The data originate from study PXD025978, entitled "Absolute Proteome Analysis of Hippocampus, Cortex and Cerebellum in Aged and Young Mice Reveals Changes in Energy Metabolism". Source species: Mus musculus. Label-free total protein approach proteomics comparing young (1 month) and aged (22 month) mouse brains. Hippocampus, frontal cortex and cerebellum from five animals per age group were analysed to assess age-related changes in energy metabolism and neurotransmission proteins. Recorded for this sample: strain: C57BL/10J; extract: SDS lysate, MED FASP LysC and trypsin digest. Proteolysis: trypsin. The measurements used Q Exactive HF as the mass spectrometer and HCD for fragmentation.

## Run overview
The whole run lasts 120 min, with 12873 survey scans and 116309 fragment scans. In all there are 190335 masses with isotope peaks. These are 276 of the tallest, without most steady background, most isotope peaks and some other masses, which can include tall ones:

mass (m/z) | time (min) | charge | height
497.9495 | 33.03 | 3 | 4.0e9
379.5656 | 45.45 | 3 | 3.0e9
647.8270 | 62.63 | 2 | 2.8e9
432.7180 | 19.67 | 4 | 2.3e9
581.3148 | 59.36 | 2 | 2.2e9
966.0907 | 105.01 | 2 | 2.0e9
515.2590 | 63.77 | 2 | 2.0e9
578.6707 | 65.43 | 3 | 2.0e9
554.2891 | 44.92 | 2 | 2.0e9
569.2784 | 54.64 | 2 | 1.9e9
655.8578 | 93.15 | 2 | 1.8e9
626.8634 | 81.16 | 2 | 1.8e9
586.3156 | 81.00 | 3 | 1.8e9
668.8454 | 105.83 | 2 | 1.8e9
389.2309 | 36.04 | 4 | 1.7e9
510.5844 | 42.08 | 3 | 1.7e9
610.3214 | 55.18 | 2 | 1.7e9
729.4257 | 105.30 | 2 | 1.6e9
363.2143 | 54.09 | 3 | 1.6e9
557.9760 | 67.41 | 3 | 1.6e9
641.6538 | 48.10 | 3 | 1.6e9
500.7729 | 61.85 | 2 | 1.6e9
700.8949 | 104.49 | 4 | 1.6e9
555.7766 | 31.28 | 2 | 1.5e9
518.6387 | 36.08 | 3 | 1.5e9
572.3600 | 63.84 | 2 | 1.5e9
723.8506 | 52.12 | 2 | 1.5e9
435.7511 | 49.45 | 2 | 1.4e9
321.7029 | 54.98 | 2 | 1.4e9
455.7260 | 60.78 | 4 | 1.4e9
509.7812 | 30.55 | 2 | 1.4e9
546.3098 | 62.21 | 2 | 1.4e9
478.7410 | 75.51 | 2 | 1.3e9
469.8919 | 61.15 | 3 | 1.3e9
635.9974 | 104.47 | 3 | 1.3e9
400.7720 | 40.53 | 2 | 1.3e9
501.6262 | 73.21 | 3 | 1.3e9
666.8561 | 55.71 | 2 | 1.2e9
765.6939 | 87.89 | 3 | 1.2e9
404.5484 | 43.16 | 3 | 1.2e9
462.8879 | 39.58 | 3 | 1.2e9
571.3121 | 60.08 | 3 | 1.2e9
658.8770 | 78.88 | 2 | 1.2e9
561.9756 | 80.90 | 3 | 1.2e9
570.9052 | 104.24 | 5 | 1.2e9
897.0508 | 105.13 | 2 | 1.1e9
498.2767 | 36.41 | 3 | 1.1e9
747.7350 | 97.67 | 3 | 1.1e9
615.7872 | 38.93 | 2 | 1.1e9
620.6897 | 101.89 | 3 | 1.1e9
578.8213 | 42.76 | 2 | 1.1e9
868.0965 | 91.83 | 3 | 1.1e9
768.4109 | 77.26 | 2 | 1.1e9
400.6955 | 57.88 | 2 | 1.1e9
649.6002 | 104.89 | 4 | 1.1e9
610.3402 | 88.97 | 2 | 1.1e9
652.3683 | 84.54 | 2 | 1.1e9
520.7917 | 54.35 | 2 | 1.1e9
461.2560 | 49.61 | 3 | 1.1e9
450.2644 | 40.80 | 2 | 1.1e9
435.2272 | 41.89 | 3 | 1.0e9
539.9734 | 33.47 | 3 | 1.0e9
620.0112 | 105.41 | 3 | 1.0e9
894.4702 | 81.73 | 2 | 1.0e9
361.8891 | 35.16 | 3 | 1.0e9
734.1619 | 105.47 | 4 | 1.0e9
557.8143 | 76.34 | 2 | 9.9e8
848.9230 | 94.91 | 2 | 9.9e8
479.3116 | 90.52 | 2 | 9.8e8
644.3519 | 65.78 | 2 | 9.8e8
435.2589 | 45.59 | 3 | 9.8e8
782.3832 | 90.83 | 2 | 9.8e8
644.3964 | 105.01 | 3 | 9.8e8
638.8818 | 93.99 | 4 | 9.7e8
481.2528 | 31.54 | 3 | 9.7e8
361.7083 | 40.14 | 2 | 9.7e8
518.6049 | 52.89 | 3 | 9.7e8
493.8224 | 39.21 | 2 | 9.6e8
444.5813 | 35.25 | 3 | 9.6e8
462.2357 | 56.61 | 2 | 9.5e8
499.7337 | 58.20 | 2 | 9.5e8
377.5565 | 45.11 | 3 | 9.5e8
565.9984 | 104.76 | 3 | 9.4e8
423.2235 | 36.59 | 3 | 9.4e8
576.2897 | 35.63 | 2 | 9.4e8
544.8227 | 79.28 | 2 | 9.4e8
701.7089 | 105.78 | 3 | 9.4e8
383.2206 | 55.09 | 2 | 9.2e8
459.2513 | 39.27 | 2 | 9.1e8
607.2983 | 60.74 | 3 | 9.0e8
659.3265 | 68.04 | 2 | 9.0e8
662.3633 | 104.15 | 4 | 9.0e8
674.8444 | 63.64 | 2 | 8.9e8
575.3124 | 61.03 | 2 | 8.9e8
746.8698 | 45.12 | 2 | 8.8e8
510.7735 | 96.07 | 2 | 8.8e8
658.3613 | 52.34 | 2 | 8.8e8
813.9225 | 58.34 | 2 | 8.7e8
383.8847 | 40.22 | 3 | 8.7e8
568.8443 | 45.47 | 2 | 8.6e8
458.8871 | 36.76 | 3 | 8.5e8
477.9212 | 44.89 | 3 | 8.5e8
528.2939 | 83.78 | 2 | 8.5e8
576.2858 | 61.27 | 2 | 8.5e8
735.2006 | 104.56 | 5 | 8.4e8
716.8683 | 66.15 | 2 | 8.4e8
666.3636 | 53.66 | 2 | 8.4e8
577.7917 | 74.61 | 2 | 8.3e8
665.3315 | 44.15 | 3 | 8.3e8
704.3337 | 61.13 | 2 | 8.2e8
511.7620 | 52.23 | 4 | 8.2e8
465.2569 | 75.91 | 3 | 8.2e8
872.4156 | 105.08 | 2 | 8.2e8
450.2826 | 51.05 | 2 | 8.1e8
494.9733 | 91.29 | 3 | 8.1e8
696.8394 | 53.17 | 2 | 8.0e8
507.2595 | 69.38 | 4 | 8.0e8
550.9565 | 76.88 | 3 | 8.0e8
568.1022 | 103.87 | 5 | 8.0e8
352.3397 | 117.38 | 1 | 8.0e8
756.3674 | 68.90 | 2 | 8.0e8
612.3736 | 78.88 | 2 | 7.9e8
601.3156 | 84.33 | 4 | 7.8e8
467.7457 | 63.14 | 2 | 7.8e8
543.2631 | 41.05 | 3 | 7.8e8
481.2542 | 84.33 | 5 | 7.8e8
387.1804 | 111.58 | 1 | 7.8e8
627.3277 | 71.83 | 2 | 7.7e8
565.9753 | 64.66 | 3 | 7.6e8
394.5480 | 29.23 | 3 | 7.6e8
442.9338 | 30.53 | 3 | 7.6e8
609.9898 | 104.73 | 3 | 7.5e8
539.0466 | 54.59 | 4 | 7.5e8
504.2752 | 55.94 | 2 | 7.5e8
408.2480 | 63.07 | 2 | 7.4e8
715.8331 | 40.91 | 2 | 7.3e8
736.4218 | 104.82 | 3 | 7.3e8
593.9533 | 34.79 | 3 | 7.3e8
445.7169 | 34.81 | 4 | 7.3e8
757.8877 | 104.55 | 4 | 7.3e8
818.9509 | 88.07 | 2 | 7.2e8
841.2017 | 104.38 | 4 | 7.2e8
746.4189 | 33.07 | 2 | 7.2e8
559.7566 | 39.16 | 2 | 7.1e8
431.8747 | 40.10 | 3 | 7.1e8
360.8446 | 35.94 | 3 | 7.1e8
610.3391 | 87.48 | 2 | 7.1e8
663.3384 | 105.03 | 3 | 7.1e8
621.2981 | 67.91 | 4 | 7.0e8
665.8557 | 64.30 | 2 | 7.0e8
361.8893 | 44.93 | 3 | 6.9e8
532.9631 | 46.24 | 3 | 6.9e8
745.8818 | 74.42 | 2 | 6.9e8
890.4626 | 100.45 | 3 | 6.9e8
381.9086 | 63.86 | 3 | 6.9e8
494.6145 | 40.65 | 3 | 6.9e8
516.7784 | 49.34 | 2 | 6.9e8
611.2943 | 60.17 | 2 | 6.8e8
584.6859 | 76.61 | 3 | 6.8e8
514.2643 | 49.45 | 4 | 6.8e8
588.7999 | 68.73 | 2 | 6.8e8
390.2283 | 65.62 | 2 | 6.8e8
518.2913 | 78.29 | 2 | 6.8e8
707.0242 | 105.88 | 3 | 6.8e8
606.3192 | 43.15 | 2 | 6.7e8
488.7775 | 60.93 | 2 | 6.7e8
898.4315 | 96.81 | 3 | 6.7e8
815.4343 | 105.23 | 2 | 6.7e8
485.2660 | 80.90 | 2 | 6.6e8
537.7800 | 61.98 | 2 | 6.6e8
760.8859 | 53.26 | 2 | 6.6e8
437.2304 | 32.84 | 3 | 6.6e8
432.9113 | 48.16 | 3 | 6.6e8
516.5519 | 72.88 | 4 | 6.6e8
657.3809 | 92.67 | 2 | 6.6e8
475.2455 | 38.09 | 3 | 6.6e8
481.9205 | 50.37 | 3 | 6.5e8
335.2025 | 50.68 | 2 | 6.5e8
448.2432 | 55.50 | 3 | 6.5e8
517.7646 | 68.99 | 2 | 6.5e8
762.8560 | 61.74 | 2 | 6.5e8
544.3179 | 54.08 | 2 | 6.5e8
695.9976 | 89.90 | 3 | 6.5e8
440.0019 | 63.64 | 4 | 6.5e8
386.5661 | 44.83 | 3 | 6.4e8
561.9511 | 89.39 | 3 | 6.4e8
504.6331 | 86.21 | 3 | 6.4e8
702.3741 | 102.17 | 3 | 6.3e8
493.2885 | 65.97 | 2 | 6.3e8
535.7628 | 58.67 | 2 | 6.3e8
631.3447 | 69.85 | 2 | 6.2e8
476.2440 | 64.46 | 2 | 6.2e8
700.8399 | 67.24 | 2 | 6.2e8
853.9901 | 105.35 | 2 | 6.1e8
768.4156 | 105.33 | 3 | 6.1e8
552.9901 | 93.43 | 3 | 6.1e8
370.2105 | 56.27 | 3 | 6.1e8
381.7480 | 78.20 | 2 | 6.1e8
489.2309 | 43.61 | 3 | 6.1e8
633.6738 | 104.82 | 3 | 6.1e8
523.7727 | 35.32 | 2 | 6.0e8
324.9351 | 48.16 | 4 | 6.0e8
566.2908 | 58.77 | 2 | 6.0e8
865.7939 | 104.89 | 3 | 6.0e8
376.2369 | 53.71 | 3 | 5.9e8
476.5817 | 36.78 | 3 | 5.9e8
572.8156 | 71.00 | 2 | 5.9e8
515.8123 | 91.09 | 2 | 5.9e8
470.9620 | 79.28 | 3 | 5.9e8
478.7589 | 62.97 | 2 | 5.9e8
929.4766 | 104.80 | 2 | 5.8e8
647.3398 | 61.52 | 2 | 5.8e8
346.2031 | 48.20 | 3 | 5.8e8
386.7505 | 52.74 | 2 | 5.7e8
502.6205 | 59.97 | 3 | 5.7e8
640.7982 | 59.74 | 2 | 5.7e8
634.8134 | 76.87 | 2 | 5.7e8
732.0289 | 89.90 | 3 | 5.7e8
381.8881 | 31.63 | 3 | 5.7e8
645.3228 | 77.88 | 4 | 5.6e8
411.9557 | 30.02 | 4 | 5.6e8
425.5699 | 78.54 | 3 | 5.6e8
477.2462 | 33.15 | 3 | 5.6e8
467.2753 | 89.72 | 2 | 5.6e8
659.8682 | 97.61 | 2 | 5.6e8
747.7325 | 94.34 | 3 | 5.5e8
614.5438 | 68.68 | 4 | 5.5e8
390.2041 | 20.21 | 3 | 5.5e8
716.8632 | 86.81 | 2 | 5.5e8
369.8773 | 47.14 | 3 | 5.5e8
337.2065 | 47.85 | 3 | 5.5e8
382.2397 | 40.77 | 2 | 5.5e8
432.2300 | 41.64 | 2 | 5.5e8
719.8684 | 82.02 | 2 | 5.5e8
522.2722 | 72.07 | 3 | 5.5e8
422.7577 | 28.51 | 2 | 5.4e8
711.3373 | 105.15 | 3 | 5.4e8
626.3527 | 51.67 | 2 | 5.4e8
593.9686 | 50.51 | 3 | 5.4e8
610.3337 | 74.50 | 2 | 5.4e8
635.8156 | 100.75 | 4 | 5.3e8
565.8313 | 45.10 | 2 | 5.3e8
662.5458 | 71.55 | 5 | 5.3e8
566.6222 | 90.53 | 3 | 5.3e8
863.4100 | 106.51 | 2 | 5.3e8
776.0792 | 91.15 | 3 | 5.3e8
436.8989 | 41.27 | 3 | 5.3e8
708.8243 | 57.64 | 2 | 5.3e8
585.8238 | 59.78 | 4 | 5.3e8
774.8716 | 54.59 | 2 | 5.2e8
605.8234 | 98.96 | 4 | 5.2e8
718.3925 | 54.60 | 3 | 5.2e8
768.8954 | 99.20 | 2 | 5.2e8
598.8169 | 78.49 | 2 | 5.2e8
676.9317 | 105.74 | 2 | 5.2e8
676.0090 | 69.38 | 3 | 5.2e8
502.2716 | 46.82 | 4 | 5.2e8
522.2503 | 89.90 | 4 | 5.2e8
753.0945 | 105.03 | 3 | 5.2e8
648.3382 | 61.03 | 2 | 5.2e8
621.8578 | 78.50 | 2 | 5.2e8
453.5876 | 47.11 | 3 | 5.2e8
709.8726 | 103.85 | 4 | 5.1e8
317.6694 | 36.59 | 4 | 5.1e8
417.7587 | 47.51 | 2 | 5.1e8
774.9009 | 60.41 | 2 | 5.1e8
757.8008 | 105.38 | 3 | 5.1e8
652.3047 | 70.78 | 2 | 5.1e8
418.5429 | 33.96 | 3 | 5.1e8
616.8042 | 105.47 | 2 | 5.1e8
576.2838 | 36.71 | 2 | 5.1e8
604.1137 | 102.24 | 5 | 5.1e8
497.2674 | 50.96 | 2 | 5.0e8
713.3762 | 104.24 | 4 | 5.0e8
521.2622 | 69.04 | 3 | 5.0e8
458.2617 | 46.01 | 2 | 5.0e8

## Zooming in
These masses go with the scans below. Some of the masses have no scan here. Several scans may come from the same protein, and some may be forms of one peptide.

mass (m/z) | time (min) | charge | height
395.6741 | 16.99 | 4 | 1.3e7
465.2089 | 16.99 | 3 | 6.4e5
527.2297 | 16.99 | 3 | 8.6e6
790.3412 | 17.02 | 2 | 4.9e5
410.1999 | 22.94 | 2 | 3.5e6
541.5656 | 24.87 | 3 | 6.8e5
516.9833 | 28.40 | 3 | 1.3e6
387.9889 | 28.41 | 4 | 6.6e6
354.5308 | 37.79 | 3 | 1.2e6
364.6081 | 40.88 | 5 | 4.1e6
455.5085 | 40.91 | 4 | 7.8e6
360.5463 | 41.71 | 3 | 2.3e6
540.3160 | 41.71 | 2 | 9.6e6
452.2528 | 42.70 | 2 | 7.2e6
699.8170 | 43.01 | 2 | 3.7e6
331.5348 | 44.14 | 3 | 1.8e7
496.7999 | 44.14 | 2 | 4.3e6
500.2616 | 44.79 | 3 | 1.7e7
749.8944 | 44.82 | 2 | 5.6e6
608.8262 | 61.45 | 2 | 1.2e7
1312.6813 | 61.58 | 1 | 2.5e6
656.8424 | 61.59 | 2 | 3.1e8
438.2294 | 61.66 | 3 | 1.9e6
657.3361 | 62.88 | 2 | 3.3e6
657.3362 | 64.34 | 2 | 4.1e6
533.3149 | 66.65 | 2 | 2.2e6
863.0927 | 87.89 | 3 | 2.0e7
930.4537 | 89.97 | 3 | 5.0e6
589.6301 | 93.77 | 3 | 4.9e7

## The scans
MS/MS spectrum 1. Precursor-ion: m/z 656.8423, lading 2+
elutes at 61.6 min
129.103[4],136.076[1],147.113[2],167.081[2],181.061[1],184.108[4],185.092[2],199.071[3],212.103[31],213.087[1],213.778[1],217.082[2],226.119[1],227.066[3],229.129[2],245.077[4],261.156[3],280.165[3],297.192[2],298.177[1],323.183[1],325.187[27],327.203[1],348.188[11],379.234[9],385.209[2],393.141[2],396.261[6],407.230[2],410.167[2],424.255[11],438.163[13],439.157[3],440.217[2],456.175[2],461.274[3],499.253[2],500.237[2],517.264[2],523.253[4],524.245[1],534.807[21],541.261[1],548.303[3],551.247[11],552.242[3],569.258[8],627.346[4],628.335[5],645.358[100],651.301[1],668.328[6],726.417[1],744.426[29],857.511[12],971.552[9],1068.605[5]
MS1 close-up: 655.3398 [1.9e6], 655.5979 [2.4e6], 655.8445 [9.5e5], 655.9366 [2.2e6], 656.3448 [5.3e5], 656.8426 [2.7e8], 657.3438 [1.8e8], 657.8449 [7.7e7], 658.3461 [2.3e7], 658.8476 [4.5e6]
Candidate sequences:
1. EDPNLVPSISNK	99%
From: Cytochrome c oxidase subunit 5B, mitochondrial (Cox5b, P19536)
Ion assignments:
y6 645.358
int. PN 212.103
y7 744.426
int. PNL 325.187
y10(2+) 534.807
b4-18 438.163
y8 857.511
b5-18 551.247
int. PNLV 424.255
y3 348.188
y9 971.552
b5 569.258
b6 668.328
y6-17 628.335
y10 1068.605
y6-18 627.346
b2 245.077
int. PN-28 184.108
y1-18 129.103
y2 261.156
b2-18 227.066
int. PSI-18 280.165
y5 548.303
y4 461.274
y1 147.113
a2 217.082
b4 456.175
int. PS-18 167.081
int. PS 185.092
int. PSISN 499.253
int. PSIS 385.209
int. DPNL 440.217
y7-18 726.417
int. PSI 298.177
int. DP 213.087
y6(2+) 323.183
b6-17 651.301
a5 541.261
int. NLV 327.203

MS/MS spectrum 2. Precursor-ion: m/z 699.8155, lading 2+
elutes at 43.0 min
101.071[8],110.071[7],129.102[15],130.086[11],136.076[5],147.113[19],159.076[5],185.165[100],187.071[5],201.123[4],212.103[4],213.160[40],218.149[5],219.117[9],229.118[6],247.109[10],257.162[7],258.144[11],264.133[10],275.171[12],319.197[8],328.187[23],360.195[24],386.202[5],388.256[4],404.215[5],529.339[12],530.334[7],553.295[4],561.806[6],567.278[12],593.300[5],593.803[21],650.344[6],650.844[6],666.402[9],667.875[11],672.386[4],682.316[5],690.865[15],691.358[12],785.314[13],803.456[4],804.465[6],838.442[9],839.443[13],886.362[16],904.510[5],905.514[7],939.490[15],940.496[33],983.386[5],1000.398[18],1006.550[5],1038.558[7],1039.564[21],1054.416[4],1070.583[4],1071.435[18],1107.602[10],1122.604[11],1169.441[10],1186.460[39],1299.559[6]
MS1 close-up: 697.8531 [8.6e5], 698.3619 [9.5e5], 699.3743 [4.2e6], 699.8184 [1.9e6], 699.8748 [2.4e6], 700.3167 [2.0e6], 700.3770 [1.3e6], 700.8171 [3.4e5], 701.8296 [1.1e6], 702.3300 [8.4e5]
Candidate sequences:
1. VLDANTCDYEQK	99%
From: Serine/threonine-protein kinase MARK1 (Mark1, Q8VHJ5)
Ion assignments:
a2 185.165
b2 213.160
y10 1186.460
b3 328.187
y1 147.113
y8 1000.398
y9 1071.435
y7 886.362
y1-18 129.102
y6 785.314
y2 275.171
y4 567.278
y2-17 258.144
y1-17 130.086
y10-17 1169.441
immonium Q 101.071
y2-18 257.162
y11 1299.559
int. LD 229.118
immonium Y 136.076
y8-17 983.386
y3-18 386.202
y3 404.215
int. DA-28 159.076
int. DA 187.071
int. LD-28 201.123
y9-17 1054.416
Another precursor seems to contribute: VIM[Oxidation]VTGDHPITAK/2 at m/z 699.38, with y2 218.149, y3 319.197, b3 360.195, y5 529.339, y8 838.442, y9 939.490, y10 1038.558

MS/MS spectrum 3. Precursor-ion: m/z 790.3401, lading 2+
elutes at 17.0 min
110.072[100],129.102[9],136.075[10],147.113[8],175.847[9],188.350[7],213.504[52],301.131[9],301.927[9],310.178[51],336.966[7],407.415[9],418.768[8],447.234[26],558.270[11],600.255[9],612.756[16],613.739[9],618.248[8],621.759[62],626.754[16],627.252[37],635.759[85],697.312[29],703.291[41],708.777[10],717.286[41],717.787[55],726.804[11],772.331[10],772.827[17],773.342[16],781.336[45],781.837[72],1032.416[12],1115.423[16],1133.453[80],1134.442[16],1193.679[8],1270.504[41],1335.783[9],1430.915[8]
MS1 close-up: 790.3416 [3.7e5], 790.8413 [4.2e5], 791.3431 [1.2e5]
Candidate sequences:
1. GESQRCPNCGTHYK	90%
From: Cytochrome c oxidase subunit 5B, mitochondrial (Cox5b, P19536)
Ion assignments:
immonium H 110.072
b12(2+) 635.759
b11 1133.453
precursor-17(2+) 781.837
b13(2+) iso1 717.787
y2 310.178
precursor-18(2+) 781.336
b12 1270.504
b13(2+) 717.286
b12-17(2+) 627.252
y12(2+) 697.312
y3 447.234
b11-18 1115.423
b12-18(2+) 626.754
b10 1032.416
b5 558.270
b13-17(2+) 708.777
immonium Y 136.075
y1-18 129.102
int. HY 301.131
y1 147.113

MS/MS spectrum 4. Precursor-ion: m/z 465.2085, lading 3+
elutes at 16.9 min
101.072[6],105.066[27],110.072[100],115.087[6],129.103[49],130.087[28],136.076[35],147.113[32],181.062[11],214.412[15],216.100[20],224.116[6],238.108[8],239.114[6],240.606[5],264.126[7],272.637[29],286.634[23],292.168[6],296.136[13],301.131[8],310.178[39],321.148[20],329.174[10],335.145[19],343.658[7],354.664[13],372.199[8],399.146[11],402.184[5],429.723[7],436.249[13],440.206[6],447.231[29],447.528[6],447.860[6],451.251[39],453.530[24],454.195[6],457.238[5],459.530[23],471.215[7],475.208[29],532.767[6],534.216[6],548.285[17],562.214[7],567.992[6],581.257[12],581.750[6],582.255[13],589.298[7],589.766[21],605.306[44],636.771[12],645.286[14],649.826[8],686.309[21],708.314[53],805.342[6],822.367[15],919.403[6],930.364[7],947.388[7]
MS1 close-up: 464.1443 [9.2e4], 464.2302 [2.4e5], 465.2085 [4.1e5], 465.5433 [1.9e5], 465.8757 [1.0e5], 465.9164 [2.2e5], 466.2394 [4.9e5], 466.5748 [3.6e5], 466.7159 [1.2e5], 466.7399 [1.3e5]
Against scan 3, this peptide measures about 186.06 Da lighter. The two peak together, so the shorter may have broken off the longer in the ion source. Shared peaks include that scan's y1, y2 and y3. Moved by the same mass: that scan's b5 to 372.199 (b3 here), b11 to 947.388 (b9 here).
Candidate sequences:
1. SQRCPNCGTHYK	99%
From: Cytochrome c oxidase subunit 5B, mitochondrial (Cox5b, P19536)
Ion assignments:
immonium H 110.072
y6 708.314
y1-18 129.103
y5 605.306
y2 310.178
immonium Y 136.076
y1 147.113
y3 447.231
b4 475.208
y1-17 130.087
precursor-17(3+) 459.530
b5(2+) 286.634
b6 686.309
y10(2+) 589.766
b2 216.100
b6-17(2+) 335.145
y4 548.285
y7 822.367
y11-17(2+) 645.286
int. GTH 296.136
y6(2+) 354.664
y10-17(2+) 581.257
int. CGTH 399.146
b3 372.199
b4(2+) 238.108
int. HY 301.131
b6(2+) 343.658
b9-17 930.364
int. RCPN 471.215
b9 947.388
y7-17 805.342
b10-17(2+) 534.216
int. TH 239.114
immonium Q 101.072
y8 919.403
y2-18 292.168

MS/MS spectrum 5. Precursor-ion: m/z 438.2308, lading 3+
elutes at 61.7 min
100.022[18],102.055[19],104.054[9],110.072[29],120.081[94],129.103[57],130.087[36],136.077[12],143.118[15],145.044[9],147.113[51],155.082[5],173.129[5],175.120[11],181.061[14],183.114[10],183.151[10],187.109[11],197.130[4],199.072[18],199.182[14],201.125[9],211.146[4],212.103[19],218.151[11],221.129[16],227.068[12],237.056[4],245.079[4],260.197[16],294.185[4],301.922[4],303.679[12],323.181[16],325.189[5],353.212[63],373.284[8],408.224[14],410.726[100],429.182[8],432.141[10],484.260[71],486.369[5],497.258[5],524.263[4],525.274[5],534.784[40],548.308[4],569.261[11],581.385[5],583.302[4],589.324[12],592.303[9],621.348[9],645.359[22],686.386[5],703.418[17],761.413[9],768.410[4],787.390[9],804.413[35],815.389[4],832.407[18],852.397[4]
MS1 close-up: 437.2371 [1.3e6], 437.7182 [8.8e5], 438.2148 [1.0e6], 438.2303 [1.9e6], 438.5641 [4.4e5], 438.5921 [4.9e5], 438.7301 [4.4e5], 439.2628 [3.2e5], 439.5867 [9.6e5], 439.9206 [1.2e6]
Same neutral mass as scan 1, in a different charge state and at about the same time. Recurring here: scan 1's b2, b5, y1, y5, y6 and y6(2+).
Candidate sequences:
1. EDPNLVPSISNK	99%
From: Cytochrome c oxidase subunit 5B, mitochondrial (Cox5b, P19536)
Ion assignments:
y1-18 129.103
y1 147.113
y1-17 130.087
y6 645.359
a1 102.055
y6(2+) 323.181
b2-18 227.068
b5 569.261
b2 245.079
y5 548.308

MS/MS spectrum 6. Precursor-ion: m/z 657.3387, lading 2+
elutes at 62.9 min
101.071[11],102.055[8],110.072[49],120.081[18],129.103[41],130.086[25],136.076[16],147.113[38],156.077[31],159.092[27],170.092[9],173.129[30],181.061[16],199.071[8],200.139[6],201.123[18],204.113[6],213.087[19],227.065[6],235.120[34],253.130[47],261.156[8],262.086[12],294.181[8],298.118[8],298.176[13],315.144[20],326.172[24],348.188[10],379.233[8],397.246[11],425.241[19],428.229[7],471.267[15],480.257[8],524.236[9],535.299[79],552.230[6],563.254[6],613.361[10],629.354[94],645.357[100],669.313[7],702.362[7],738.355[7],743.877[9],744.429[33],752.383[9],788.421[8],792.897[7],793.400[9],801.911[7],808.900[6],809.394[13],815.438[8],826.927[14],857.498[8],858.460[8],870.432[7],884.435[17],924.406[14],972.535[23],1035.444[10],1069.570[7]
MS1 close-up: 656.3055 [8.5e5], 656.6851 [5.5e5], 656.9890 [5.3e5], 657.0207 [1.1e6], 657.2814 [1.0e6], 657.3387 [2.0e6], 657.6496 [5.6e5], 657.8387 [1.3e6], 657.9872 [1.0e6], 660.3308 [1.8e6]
Relative to scan 1, this peptide measures about 0.99 Da heavier. Recurring here: that scan's y1, y2, y3, y6 and y7. Shifted by that mass, divided by the ion's charge: scan 1's b6 to 669.313, y9 to 972.535, y10(2+) to 535.299.
Candidate sequences:
1. EDPN[Deamidated]LVPSISNK	90%
From: Cytochrome c oxidase subunit 5B, mitochondrial (Cox5b, P19536)
Ion assignments:
y6 645.357
y10(2+) 535.299
y1-18 129.103
y1 147.113
y7 744.429
y1-17 130.086
int. PN[Deamidated]L 326.172
y9 972.535
int. PN[Deamidated]LV 425.241
int. PSI 298.176
int. LVPS 397.246
y3 348.188
y2 261.156
a1 102.055
b6 669.313
b2-18 227.065
b5-18 552.230

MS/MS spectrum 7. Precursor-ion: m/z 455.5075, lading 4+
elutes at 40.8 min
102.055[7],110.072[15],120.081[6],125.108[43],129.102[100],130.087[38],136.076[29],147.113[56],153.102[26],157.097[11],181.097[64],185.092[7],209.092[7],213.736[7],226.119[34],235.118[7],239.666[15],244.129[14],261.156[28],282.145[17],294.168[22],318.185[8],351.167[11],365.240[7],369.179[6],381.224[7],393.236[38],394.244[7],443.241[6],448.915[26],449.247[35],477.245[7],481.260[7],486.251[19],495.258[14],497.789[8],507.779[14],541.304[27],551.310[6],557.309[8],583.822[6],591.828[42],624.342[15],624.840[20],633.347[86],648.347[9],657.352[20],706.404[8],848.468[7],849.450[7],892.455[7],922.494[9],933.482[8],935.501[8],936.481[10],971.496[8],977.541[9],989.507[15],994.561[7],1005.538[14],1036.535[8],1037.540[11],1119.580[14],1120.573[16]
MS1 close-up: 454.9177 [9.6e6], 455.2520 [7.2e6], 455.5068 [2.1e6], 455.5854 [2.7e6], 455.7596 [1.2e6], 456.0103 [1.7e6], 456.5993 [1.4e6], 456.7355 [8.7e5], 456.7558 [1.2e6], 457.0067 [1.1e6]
Candidate sequences:
1. RHVIEAVYSRLNPHK	99%
From: Protein phosphatase 1B (Ppm1b, P36993)
Ion assignments:
y1-18 129.102
y1 147.113
b3 393.236
y1-17 130.087
immonium Y 136.076
b2 294.168
y11(2+) 657.352
immonium H 110.072
y8(2+) 507.779
y11-18(2+) 648.347
b6 706.404
b5(2+) 318.185
y9(2+) 557.309
immonium E 102.055
y3 381.224
a3 365.240
y10-18(2+) 583.822

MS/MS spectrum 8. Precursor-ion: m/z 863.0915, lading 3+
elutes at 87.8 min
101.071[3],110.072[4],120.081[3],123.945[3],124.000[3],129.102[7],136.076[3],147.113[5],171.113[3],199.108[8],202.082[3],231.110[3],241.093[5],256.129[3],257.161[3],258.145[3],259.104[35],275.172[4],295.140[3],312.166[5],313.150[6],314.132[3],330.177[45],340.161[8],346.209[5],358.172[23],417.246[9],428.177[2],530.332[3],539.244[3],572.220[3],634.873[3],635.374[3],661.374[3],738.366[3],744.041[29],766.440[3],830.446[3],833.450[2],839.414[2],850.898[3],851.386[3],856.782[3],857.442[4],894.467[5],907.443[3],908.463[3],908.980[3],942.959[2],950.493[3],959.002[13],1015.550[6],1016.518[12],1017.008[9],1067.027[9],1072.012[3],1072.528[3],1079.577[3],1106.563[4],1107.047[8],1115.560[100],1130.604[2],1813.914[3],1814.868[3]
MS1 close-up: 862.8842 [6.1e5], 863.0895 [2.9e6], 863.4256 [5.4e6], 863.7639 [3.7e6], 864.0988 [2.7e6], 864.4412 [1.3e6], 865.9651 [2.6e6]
Candidate sequences:
1. SGGGVPTDEEQATGLEREIMIAAQK	99%
From: Cytochrome c oxidase subunit 5B, mitochondrial (Cox5b, P19536)
Ion assignments:
y20(2+) 1115.560
a5 330.177
b4 259.104
b5 358.172
y17(2+) 959.002
y18(2+) 1016.518
y4 417.246
y19(2+) 1067.027
int. PT 199.108
b5-18 340.161
y20-17(2+) 1107.047
y1-18 129.102
b4-18 241.093
y1 147.113
y3 346.209
y16(2+) 894.467
y20-18(2+) 1106.563
y2 275.172
y2-17 258.145
y5 530.332
y6 661.374
int. GL 171.113
a4 231.110
y2-18 257.161
int. PTDEE 572.220
immonium Q 101.071
b3 202.082

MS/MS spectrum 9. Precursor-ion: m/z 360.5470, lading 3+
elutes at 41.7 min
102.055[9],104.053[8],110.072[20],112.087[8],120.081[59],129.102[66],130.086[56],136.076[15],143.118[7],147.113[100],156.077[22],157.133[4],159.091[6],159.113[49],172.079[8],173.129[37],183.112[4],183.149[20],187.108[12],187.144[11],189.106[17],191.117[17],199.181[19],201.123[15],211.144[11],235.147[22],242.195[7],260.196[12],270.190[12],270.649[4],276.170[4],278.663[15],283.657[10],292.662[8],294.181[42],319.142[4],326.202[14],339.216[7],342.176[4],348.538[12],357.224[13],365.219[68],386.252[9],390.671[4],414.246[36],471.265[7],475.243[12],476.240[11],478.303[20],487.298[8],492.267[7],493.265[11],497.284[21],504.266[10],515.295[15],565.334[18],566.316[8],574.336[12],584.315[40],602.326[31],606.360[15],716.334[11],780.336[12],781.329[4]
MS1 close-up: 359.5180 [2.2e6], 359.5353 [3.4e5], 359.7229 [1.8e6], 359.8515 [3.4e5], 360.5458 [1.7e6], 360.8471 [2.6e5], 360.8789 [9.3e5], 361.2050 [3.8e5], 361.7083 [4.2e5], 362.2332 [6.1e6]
Candidate sequences:
1. RISGTSIAFK	99%
From: Serine/threonine-protein kinase MARK1 (Mark1, Q8VHJ5) (or a close relative)
Ion assignments:
y1 147.113
y3 365.219
y1-18 129.102
immonium F 120.081
y1-17 130.086
y2 294.181
b6-18 584.315
int. IS-28 173.129
b4 414.246
b6 602.326
b5-18 497.284
y4 478.303
y5 565.334
int. IS 201.123
b5 515.295
b3 357.224
b2 270.190
a6 574.336
a4 386.252
b6-18(2+) 292.662
a5 487.298
immonium R-17 112.087
a2 242.195
b3-18 339.216
y2-18 276.170
y3(2+) 183.112

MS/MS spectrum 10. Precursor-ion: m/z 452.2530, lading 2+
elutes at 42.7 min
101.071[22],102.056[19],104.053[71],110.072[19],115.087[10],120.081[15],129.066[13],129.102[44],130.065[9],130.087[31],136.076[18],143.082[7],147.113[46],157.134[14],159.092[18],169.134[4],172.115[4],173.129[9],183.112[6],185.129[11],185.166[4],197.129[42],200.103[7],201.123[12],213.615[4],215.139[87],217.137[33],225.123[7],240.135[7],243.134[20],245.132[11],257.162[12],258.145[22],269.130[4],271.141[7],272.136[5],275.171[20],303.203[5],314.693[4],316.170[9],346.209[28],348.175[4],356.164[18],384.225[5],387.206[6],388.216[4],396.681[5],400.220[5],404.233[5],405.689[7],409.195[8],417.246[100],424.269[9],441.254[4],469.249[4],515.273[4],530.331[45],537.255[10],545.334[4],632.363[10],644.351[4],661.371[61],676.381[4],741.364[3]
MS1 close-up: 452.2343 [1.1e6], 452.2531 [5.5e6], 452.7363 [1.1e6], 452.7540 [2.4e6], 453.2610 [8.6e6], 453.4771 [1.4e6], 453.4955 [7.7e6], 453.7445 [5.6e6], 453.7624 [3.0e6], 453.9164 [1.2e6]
Relative to scan 8, this peptide measures about 1683.76 Da lighter. Recurring here: that scan's y1, y2, y3, y4, y5 and y6.
Candidate sequences:
1. EIMIAAQK	99%
From: Cytochrome c oxidase subunit 5B, mitochondrial (Cox5b, P19536)
Ion assignments:
y4 417.246
a2 215.139
immonium M 104.053
y6 661.371
y1 147.113
y5 530.331
y1-18 129.102
int. IM-28 217.137
y1-17 130.087
y3 346.209
immonium Q 101.071
y2-17 258.145
b2 243.134
y2 275.171
a1 102.056
b3-18 356.164
int. IA-28 157.134
y2-18 257.162
int. IM 245.132
int. IA 185.129
int. AA-28 115.087
int. MIA 316.170
int. AAQ 271.141
int. AQ 200.103
int. AA 143.082
b2-18 225.123
int. MIAA 387.206
y4-17 400.220
int. IAAQ 384.225
b4-18 469.249
y6-17 644.351

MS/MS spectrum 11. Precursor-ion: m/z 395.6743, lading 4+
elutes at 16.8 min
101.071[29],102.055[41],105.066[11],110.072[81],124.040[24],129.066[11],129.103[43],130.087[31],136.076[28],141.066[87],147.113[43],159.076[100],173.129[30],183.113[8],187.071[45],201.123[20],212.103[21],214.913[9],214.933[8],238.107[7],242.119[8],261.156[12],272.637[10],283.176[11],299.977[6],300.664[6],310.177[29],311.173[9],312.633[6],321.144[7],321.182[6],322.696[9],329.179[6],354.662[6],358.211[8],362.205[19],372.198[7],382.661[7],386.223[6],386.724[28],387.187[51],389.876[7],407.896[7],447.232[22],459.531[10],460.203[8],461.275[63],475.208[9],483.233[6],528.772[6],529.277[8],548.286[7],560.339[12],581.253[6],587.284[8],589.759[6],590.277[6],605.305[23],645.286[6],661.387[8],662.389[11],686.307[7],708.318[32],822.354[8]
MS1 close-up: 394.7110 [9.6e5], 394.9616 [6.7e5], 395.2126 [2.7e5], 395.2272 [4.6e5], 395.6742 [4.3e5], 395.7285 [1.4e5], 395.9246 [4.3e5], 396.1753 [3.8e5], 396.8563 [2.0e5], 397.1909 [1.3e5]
Same neutral mass as scan 3, in a different charge state and at about the same time. Recurring here: that scan's y1, y2 and y3.
Candidate sequences:
1. GESQRCPNCGTHYK	99%
From: Cytochrome c oxidase subunit 5B, mitochondrial (Cox5b, P19536)
Ion assignments:
a2 159.076
immonium H 110.072
b2 187.071
y1 147.113
y1-18 129.103
immonium E 102.055
y6 708.318
y1-17 130.087
immonium Q 101.071
y2 310.177
immonium Y 136.076
y5 605.305
y3 447.232
int. PN 212.103
int. SQRC 475.208
y5-18 587.284
y7 822.354
y8(2+) 460.203
int. SQR 372.198
y4 548.286
y11-17(2+) 645.286
y6(2+) 354.662
y10-17(2+) 581.253
y10(2+) 589.759
Another precursor seems to contribute: GATVVTGGK/2 at m/z 395.23, with b2 129.066, y3 261.156, y4 362.205, y5 461.275, y6 560.339, y7 661.387

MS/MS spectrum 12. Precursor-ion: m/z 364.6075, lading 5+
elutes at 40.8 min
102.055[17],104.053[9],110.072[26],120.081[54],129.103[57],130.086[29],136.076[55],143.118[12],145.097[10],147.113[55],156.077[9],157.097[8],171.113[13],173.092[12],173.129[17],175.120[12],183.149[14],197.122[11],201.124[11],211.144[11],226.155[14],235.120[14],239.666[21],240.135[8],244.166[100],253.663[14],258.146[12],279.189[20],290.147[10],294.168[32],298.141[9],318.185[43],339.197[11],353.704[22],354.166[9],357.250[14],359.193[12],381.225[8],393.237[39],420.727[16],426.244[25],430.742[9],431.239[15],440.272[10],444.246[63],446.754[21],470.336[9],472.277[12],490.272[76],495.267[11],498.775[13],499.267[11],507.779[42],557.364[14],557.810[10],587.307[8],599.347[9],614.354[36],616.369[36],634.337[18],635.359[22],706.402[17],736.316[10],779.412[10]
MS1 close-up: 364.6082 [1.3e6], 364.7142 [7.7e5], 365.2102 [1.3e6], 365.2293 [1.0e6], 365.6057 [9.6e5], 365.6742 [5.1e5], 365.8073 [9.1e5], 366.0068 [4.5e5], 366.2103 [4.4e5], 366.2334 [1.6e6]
The same neutral mass as scan 7, at another charge and at about the same time. Shared peaks include scan 7's b2, b3, b5(2+), b6, y1, y3 and y8(2+).
Candidate sequences:
1. RHVIEAVYSRLNPHK	90%
2. RHVIEAVYSRLNHPK	5%
The order of two neighbouring residues is in doubt.
From: Protein phosphatase 1B (Ppm1b, P36993)
Ion assignments (top candidate):
y1-18 129.103
y1 147.113
immonium Y 136.076
b5(2+) 318.185
y8(2+) 507.779
b3 393.237
b2 294.168
y1-17 130.086
immonium H 110.072
y7(2+) 426.244
b5 635.359
b6(2+) 353.704
b6 706.402
immonium E 102.055
b4(2+) 253.663
y8-18(2+) 498.775
y8-17(2+) 499.267
b3(2+) 197.122
y4 495.267
y3 381.225

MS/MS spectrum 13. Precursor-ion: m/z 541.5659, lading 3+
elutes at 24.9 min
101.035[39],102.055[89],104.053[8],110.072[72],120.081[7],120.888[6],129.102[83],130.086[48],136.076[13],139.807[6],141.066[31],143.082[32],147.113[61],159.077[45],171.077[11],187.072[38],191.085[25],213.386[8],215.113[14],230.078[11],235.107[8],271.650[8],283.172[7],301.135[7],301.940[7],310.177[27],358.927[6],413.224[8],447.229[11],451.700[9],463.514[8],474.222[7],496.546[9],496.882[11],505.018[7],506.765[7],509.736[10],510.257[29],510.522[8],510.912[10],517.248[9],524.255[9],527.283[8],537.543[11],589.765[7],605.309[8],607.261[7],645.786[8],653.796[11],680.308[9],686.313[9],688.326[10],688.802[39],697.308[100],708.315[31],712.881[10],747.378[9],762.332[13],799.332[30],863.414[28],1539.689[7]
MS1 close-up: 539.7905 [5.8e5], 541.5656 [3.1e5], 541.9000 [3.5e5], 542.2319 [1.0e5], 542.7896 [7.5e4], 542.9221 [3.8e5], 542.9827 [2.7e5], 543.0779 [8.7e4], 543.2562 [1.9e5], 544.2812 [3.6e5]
Compared with scan 11, the neutral mass is about 43.01 Da heavier. Recurring here: scan 11's y1, y2, y3, y5, y6 and y10(2+). Moved by the same mass: that scan's b2 to 230.078.
Candidate sequences:
1. [Carbamyl]-GESQRCPNCGTHYK	85%
From: Cytochrome c oxidase subunit 5B, mitochondrial (Cox5b, P19536)
Ion assignments:
y12(2+) 697.308
immonium E 102.055
y1-18 129.102
immonium H 110.072
y1 147.113
y1-17 130.086
int. GT 159.077
b1 101.035
y12-17(2+) 688.802
int. GT-18 141.066
y6 708.315
y2 310.177
immonium Y 136.076
b2 230.078
y11(2+) 653.796
y3 447.229
y8-17(2+) 451.700
y5 605.309
y10(2+) 589.765
b5(2+) 301.135

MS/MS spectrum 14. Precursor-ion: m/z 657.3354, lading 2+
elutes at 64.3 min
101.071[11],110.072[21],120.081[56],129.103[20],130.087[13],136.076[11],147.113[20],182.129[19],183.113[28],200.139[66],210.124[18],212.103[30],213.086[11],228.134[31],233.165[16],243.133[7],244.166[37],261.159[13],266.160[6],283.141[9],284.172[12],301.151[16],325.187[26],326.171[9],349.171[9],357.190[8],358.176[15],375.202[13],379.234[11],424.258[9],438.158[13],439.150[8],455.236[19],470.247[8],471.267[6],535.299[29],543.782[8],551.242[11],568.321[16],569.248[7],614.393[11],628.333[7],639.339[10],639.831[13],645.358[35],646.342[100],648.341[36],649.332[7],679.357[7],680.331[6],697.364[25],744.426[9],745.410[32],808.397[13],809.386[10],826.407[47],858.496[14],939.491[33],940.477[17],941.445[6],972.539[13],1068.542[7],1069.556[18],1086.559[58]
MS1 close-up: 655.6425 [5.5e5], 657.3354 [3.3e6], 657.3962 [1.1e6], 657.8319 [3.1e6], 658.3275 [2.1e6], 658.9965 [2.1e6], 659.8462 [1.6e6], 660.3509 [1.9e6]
Same precursor as scan 6. A modification may sit on another residue here, which would move the fragments between the two sites. Shared peaks include scan 6's y1, y9 and y10(2+).
Candidate sequences:
1. EDPNLVPSISN[Deamidated]K	90%
From: Cytochrome c oxidase subunit 5B, mitochondrial (Cox5b, P19536)
Ion assignments:
y6 646.342
y7 745.410
y10(2+) 535.299
int. PNL 325.187
y1 147.113
y1-18 129.103
y8 858.496
y1-17 130.087
y9 972.539
b4-18 438.158
b5-18 551.242
y3 349.171
int. PNLV 424.258
b4-17 439.150
y6-18 628.333

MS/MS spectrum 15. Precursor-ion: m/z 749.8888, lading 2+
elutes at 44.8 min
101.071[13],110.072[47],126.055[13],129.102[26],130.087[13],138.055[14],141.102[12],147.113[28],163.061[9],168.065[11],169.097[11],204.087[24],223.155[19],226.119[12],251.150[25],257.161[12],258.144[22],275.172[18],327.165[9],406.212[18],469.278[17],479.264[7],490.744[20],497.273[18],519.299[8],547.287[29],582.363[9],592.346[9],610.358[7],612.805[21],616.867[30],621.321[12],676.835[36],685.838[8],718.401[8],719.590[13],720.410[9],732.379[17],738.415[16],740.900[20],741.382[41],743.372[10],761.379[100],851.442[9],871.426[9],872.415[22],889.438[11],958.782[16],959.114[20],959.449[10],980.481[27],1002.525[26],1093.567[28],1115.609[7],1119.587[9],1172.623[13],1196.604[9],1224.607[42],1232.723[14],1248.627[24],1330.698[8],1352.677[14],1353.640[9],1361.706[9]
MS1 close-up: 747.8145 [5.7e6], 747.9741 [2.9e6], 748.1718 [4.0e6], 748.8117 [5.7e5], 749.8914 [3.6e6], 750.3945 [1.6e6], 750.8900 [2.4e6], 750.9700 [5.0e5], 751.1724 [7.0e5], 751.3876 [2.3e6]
Candidate sequences:
1. HLESRVEEIMQK	99%
From: Protein phosphatase 1B (Ppm1b, P36993)
Ion assignments:
immonium H 110.072
b10 1224.607
precursor-17(2+) 741.382
b11(2+) 676.835
b9(2+) 547.287
b9 1093.567
y1 147.113
b8 980.481
y1-18 129.102
b2 251.150
y10 1248.627
y2-17 258.144
b10(2+) 612.805
b8(2+) 490.744
a2 223.155
y2 275.172
y3 406.212
b11 1352.677
y1-17 130.087
immonium Q 101.071
y2-18 257.161
a10 1196.604
y9 1119.587
b7 851.442
y11 1361.706
y4 519.299

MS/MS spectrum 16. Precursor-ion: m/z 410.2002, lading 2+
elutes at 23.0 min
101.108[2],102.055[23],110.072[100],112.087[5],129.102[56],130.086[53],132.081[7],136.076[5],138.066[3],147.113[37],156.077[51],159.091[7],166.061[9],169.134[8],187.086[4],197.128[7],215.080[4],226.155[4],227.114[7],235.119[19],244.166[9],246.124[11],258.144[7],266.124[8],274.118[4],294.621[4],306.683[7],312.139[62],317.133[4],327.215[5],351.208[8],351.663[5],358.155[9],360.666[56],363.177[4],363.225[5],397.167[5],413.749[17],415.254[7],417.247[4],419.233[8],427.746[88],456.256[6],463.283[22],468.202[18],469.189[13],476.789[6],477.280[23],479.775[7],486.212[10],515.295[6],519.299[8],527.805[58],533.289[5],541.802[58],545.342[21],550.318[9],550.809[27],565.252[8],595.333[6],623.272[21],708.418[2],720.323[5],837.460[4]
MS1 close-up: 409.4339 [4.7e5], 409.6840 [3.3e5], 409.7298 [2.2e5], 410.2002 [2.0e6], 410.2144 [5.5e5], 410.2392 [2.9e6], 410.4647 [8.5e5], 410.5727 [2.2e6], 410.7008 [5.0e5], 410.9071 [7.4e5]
Candidate sequences:
1. VPHQMAH	99%
From: Cytochrome c oxidase subunit 5B, mitochondrial (Cox5b, P19536)
Ion assignments:
immonium H 110.072
y5(2+) 312.139
y6(2+) 360.666
y1 156.077
y5 623.272
y4-18 468.202
y4-17 469.189
y4 486.212
y3 358.155
a2 169.134
int. PHQMA 565.252
b2 197.128
y2 227.114
int. HQM 397.167
y6 720.323
int. PHQ 363.177
y1-18 138.066

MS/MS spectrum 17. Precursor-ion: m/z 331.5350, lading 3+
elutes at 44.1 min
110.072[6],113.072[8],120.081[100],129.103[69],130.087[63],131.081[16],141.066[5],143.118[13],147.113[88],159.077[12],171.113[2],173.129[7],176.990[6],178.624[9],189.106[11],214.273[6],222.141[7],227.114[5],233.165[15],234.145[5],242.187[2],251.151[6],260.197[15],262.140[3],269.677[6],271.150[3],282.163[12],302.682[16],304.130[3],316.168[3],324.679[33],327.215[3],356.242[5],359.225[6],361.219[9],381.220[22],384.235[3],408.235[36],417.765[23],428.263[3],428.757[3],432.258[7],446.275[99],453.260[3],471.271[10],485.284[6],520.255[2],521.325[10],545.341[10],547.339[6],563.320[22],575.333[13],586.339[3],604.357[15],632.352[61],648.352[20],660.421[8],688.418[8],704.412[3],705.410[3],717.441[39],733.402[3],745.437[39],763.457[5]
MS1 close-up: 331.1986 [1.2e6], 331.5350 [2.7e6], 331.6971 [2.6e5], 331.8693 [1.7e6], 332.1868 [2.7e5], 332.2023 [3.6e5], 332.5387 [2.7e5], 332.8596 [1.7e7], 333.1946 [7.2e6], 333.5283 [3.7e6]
Candidate sequences:
1. TGIRTGFLK	99%
From: Protein phosphatase 1B (Ppm1b, P36993)
Ion assignments:
immonium F 120.081
y8(2+) 446.275
y1 147.113
y1-18 129.103
y1-17 130.087
y7(2+) 417.765
a2 131.081
y2 260.197
int. GI-28 143.118
b2 159.077
y6(2+) 361.219
b2-18 141.066
a7 705.410
b4 428.263
int. GIR 327.215
y6-17 704.412
b7 733.402
int. GI 171.113
y2-18 242.187

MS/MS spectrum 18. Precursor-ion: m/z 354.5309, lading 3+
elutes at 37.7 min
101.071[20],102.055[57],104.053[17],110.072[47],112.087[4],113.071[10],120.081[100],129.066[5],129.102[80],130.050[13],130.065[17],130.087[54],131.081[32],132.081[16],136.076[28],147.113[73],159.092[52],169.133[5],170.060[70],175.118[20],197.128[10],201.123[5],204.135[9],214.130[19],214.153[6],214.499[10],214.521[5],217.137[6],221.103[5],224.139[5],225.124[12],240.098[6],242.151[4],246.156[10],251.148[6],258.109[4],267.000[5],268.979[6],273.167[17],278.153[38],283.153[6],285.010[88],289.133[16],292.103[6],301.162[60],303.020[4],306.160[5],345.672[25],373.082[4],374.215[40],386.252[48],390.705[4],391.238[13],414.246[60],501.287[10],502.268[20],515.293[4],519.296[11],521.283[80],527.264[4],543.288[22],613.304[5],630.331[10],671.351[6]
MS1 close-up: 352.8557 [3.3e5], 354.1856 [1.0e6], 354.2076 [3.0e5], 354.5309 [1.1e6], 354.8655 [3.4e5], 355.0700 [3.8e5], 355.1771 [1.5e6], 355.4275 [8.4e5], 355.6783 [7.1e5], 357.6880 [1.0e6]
Candidate sequences:
1. RGSLEQIMK	99%
From: Serine/threonine-protein kinase MARK1 (Mark1, Q8VHJ5)
Ion assignments:
y1-18 129.102
y1 147.113
b4 414.246
b3 301.162
immonium E 102.055
y1-17 130.087
a4 386.252
y3-17 374.215
y2 278.153
b5 543.288
immonium Q 101.071
y4-17 502.268
b2 214.130
a3 273.167
immonium M 104.053
y3 391.238
y4 519.296
y4-18 501.287
y5-18 630.331
b3-18 283.153
b6 671.351
immonium R-17 112.087
a5 515.293

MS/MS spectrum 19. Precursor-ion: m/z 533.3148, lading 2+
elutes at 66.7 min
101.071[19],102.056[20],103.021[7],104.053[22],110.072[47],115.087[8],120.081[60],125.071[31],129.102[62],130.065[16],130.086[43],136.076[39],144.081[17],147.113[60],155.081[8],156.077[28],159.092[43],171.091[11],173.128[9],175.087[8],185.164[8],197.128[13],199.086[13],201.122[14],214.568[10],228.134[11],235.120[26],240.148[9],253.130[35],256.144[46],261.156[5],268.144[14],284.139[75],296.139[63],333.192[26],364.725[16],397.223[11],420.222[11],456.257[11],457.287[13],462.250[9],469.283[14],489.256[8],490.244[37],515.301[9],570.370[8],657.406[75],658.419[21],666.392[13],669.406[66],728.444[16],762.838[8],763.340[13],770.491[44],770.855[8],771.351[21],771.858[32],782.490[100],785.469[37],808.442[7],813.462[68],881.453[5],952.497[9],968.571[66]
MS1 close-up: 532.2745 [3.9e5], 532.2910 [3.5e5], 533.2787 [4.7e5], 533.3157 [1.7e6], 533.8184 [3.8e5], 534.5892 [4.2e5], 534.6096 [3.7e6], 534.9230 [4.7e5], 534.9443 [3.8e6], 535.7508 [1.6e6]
Candidate sequences: not identified

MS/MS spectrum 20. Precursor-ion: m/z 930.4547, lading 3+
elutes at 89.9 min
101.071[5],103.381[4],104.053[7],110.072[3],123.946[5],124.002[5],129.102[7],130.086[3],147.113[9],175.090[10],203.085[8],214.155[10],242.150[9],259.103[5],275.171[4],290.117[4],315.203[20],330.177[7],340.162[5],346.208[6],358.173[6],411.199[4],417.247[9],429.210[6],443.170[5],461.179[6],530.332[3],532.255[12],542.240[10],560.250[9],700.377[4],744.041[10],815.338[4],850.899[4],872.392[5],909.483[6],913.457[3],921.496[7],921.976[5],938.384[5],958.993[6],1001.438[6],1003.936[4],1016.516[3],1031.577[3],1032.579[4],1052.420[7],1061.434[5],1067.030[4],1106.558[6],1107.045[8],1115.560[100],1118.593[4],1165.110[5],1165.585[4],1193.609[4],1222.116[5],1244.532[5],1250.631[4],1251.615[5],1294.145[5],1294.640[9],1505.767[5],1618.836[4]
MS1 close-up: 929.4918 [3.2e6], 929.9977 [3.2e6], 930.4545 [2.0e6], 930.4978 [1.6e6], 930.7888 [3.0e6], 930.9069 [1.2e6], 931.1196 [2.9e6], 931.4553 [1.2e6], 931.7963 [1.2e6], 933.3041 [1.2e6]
Against scan 8, this peptide measures about 202.09 Da heavier. Shared peaks include that scan's y2, y3, y4, y5, y17(2+), y18(2+), y19(2+) and y20(2+). Moved by the same mass: scan 8's b5 to 560.250 (b7 here).
Candidate sequences:
1. MASGGGVPTDEEQATGLEREIMIAAQK	99%
From: Cytochrome c oxidase subunit 5B, mitochondrial (Cox5b, P19536)
Ion assignments:
y20(2+) 1115.560
a7 532.255
b7-18 542.240
a2 175.090
y4 417.247
y1 147.113
b7 560.250
y25(2+) iso1 1294.640
b2 203.085
y20-17(2+) 1107.045
immonium M 104.053
y1-18 129.102
y3 346.208
y20-18(2+) 1106.558
y17(2+) 958.993
int. QATG 358.173
b6 461.179
b6-18 443.170
y23(2+) 1222.116
immonium Q 101.071
y25(2+) 1294.145
int. SGGG 259.103
y21(2+) 1165.110
b3 290.117
y24(2+) 1250.631
y22(2+) 1193.609
y2 275.171
y19(2+) 1067.030
y5 530.332
y18(2+) 1016.516
y1-17 130.086

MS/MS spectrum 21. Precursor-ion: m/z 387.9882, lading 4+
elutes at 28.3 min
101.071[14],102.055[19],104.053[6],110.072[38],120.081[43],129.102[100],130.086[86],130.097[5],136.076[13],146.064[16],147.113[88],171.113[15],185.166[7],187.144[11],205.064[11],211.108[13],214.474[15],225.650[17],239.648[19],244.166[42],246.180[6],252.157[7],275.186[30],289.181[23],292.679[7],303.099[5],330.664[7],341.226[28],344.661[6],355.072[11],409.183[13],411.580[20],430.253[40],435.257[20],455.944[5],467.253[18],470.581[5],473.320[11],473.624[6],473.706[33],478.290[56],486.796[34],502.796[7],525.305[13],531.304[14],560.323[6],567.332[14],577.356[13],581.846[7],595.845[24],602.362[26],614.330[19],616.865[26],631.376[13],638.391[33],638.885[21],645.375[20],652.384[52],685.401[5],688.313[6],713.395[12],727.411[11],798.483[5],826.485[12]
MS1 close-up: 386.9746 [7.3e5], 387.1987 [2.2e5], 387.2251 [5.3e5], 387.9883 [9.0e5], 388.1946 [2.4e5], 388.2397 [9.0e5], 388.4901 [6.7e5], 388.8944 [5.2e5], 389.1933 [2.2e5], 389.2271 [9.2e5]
Candidate sequences:
1. LARHVLTGREVAVK	99%
From: Serine/threonine-protein kinase MARK1 (Mark1, Q8VHJ5)
Ion assignments:
y1-18 129.102
y1 147.113
y1-17 130.086
b4 478.290
b12(2+) 652.384
y8(2+) 430.253
immonium H 110.072
y9(2+) 486.796
b3 341.226
b11(2+) 616.865
y11-18(2+) 595.845
b5(2+) 289.181
b11(3+) 411.580
b12(3+) 435.257
b4(2+) 239.648
immonium E 102.055
int. VA 171.113
b10(2+) 567.332
b5 577.356
y2 246.180
b5-17 560.323

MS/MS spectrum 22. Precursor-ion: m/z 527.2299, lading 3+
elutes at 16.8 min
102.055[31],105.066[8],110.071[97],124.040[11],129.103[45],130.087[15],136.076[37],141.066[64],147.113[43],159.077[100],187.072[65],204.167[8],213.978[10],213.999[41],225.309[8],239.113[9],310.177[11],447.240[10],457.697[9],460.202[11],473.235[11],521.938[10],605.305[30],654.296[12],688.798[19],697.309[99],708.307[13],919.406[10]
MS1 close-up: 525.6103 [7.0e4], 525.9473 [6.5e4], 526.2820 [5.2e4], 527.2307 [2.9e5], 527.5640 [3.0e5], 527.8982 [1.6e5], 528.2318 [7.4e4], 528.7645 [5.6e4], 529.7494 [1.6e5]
The same neutral mass as scan 11, in a different charge state and at about the same time. Recurring here: that scan's b2, y1, y2, y3, y5, y6 and y8(2+).
Candidate sequences:
1. GESQRCPNCGTHYK	99%
From: Cytochrome c oxidase subunit 5B, mitochondrial (Cox5b, P19536)
Ion assignments:
a2 159.077
y12(2+) 697.309
immonium H 110.071
b2 187.072
y1-18 129.103
y1 147.113
immonium Y 136.076
immonium E 102.055
y5 605.305
y12-17(2+) 688.798
y1-17 130.087
y6 708.307
y2 310.177
y8(2+) 460.202
y3 447.240
y8 919.406
int. TH 239.113

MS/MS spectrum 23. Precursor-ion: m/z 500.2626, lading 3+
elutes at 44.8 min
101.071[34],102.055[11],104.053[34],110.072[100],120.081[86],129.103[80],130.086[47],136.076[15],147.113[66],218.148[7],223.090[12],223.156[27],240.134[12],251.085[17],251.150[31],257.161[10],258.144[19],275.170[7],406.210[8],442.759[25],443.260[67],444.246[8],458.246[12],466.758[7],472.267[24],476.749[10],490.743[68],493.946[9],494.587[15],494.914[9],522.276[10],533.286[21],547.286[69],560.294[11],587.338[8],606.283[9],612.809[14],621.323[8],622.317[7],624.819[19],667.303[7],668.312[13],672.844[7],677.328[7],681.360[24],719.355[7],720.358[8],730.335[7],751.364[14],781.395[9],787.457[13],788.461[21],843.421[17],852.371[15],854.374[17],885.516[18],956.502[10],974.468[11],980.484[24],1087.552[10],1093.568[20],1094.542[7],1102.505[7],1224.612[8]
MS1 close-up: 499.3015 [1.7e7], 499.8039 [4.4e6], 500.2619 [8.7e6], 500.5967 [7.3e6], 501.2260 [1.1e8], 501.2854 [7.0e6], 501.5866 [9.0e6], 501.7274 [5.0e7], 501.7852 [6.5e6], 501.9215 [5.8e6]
Same neutral mass as scan 15, in a different charge state and at about the same time. Recurring here: that scan's b8(2+), b9, b9(2+), b10, b10(2+), y1, y2 and y3.
Candidate sequences:
1. HLESRVEEIMQK	99%
From: Protein phosphatase 1B (Ppm1b, P36993)
Ion assignments:
immonium H 110.072
y1-18 129.103
b9(2+) 547.286
b8(2+) 490.743
y1 147.113
y1-17 130.086
immonium M 104.053
immonium Q 101.071
b2 251.150
a2 223.156
b8 980.484
y11(2+) 681.360
b9 1093.568
y2-17 258.144
y10(2+) 624.819
precursor-17(3+) 494.587
b10(2+) 612.809
b11-17(2+) 668.312
immonium E 102.055
y9(2+) 560.294
y2-18 257.161
b10 1224.612
y3 406.210
y11-17(2+) 672.844
y2 275.170

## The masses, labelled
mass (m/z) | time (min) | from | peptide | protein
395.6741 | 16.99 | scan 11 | GESQRCPNCGTHYK | Cox5b
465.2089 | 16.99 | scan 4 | SQRCPNCGTHYK | Cox5b
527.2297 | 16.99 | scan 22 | GESQRCPNCGTHYK | Cox5b
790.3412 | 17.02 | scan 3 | GESQRCPNCGTHYK | Cox5b
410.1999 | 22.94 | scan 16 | VPHQMAH | Cox5b
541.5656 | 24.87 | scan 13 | [Carbamyl]-GESQRCPNCGTHYK | Cox5b
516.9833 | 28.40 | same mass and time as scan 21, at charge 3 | LARHVLTGREVAVK | Mark1
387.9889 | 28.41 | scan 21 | LARHVLTGREVAVK | Mark1
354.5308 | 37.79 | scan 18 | RGSLEQIMK | Mark1
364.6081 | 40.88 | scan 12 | RHVIEAVYSRLNPHK | Ppm1b
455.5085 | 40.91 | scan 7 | RHVIEAVYSRLNPHK | Ppm1b
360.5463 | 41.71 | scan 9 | RISGTSIAFK | Mark1 (or a close relative)
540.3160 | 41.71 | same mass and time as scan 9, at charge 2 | RISGTSIAFK | Mark1 (or a close relative)
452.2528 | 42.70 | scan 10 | EIMIAAQK | Cox5b
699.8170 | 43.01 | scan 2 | VLDANTCDYEQK | Mark1
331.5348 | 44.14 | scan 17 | TGIRTGFLK | Ppm1b
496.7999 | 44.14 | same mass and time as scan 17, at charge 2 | TGIRTGFLK | Ppm1b
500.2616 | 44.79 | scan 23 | HLESRVEEIMQK | Ppm1b
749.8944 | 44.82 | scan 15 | HLESRVEEIMQK | Ppm1b
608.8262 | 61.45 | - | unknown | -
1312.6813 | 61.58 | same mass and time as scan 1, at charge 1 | EDPNLVPSISNK | Cox5b
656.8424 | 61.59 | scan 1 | EDPNLVPSISNK | Cox5b
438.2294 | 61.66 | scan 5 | EDPNLVPSISNK | Cox5b
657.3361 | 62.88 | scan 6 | EDPN[Deamidated]LVPSISNK | Cox5b
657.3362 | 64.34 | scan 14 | EDPNLVPSISN[Deamidated]K | Cox5b
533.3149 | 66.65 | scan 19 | unknown | -
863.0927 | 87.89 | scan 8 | SGGGVPTDEEQATGLEREIMIAAQK | Cox5b
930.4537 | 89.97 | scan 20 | MASGGGVPTDEEQATGLEREIMIAAQK | Cox5b
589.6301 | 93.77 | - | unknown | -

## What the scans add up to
- Scans 1, 3, 4, 5, 6, 8, 10, 11, 13, 14, 16, 20 and 22: 7 peptides of Cytochrome c oxidase subunit 5B, mitochondrial (Cox5b, P19536). These scans cover residues 30-56, 74-85, 107-120 and 122-128 of its 128 residues.
- Scans 2, 9, 18 and 21: 4 peptides of Serine/threonine-protein kinase MARK1 (Mark1, Q8VHJ5). These scans cover residues 76-89, 299-307, 724-735 and 774-783 of its 795 residues. 1 of the peptides could also come from a close relative.
- Scans 7, 12, 15, 17 and 23: 3 peptides of Protein phosphatase 1B (Ppm1b, P36993). These scans cover residues 104-112, 315-326 and 360-374 of its 390 residues.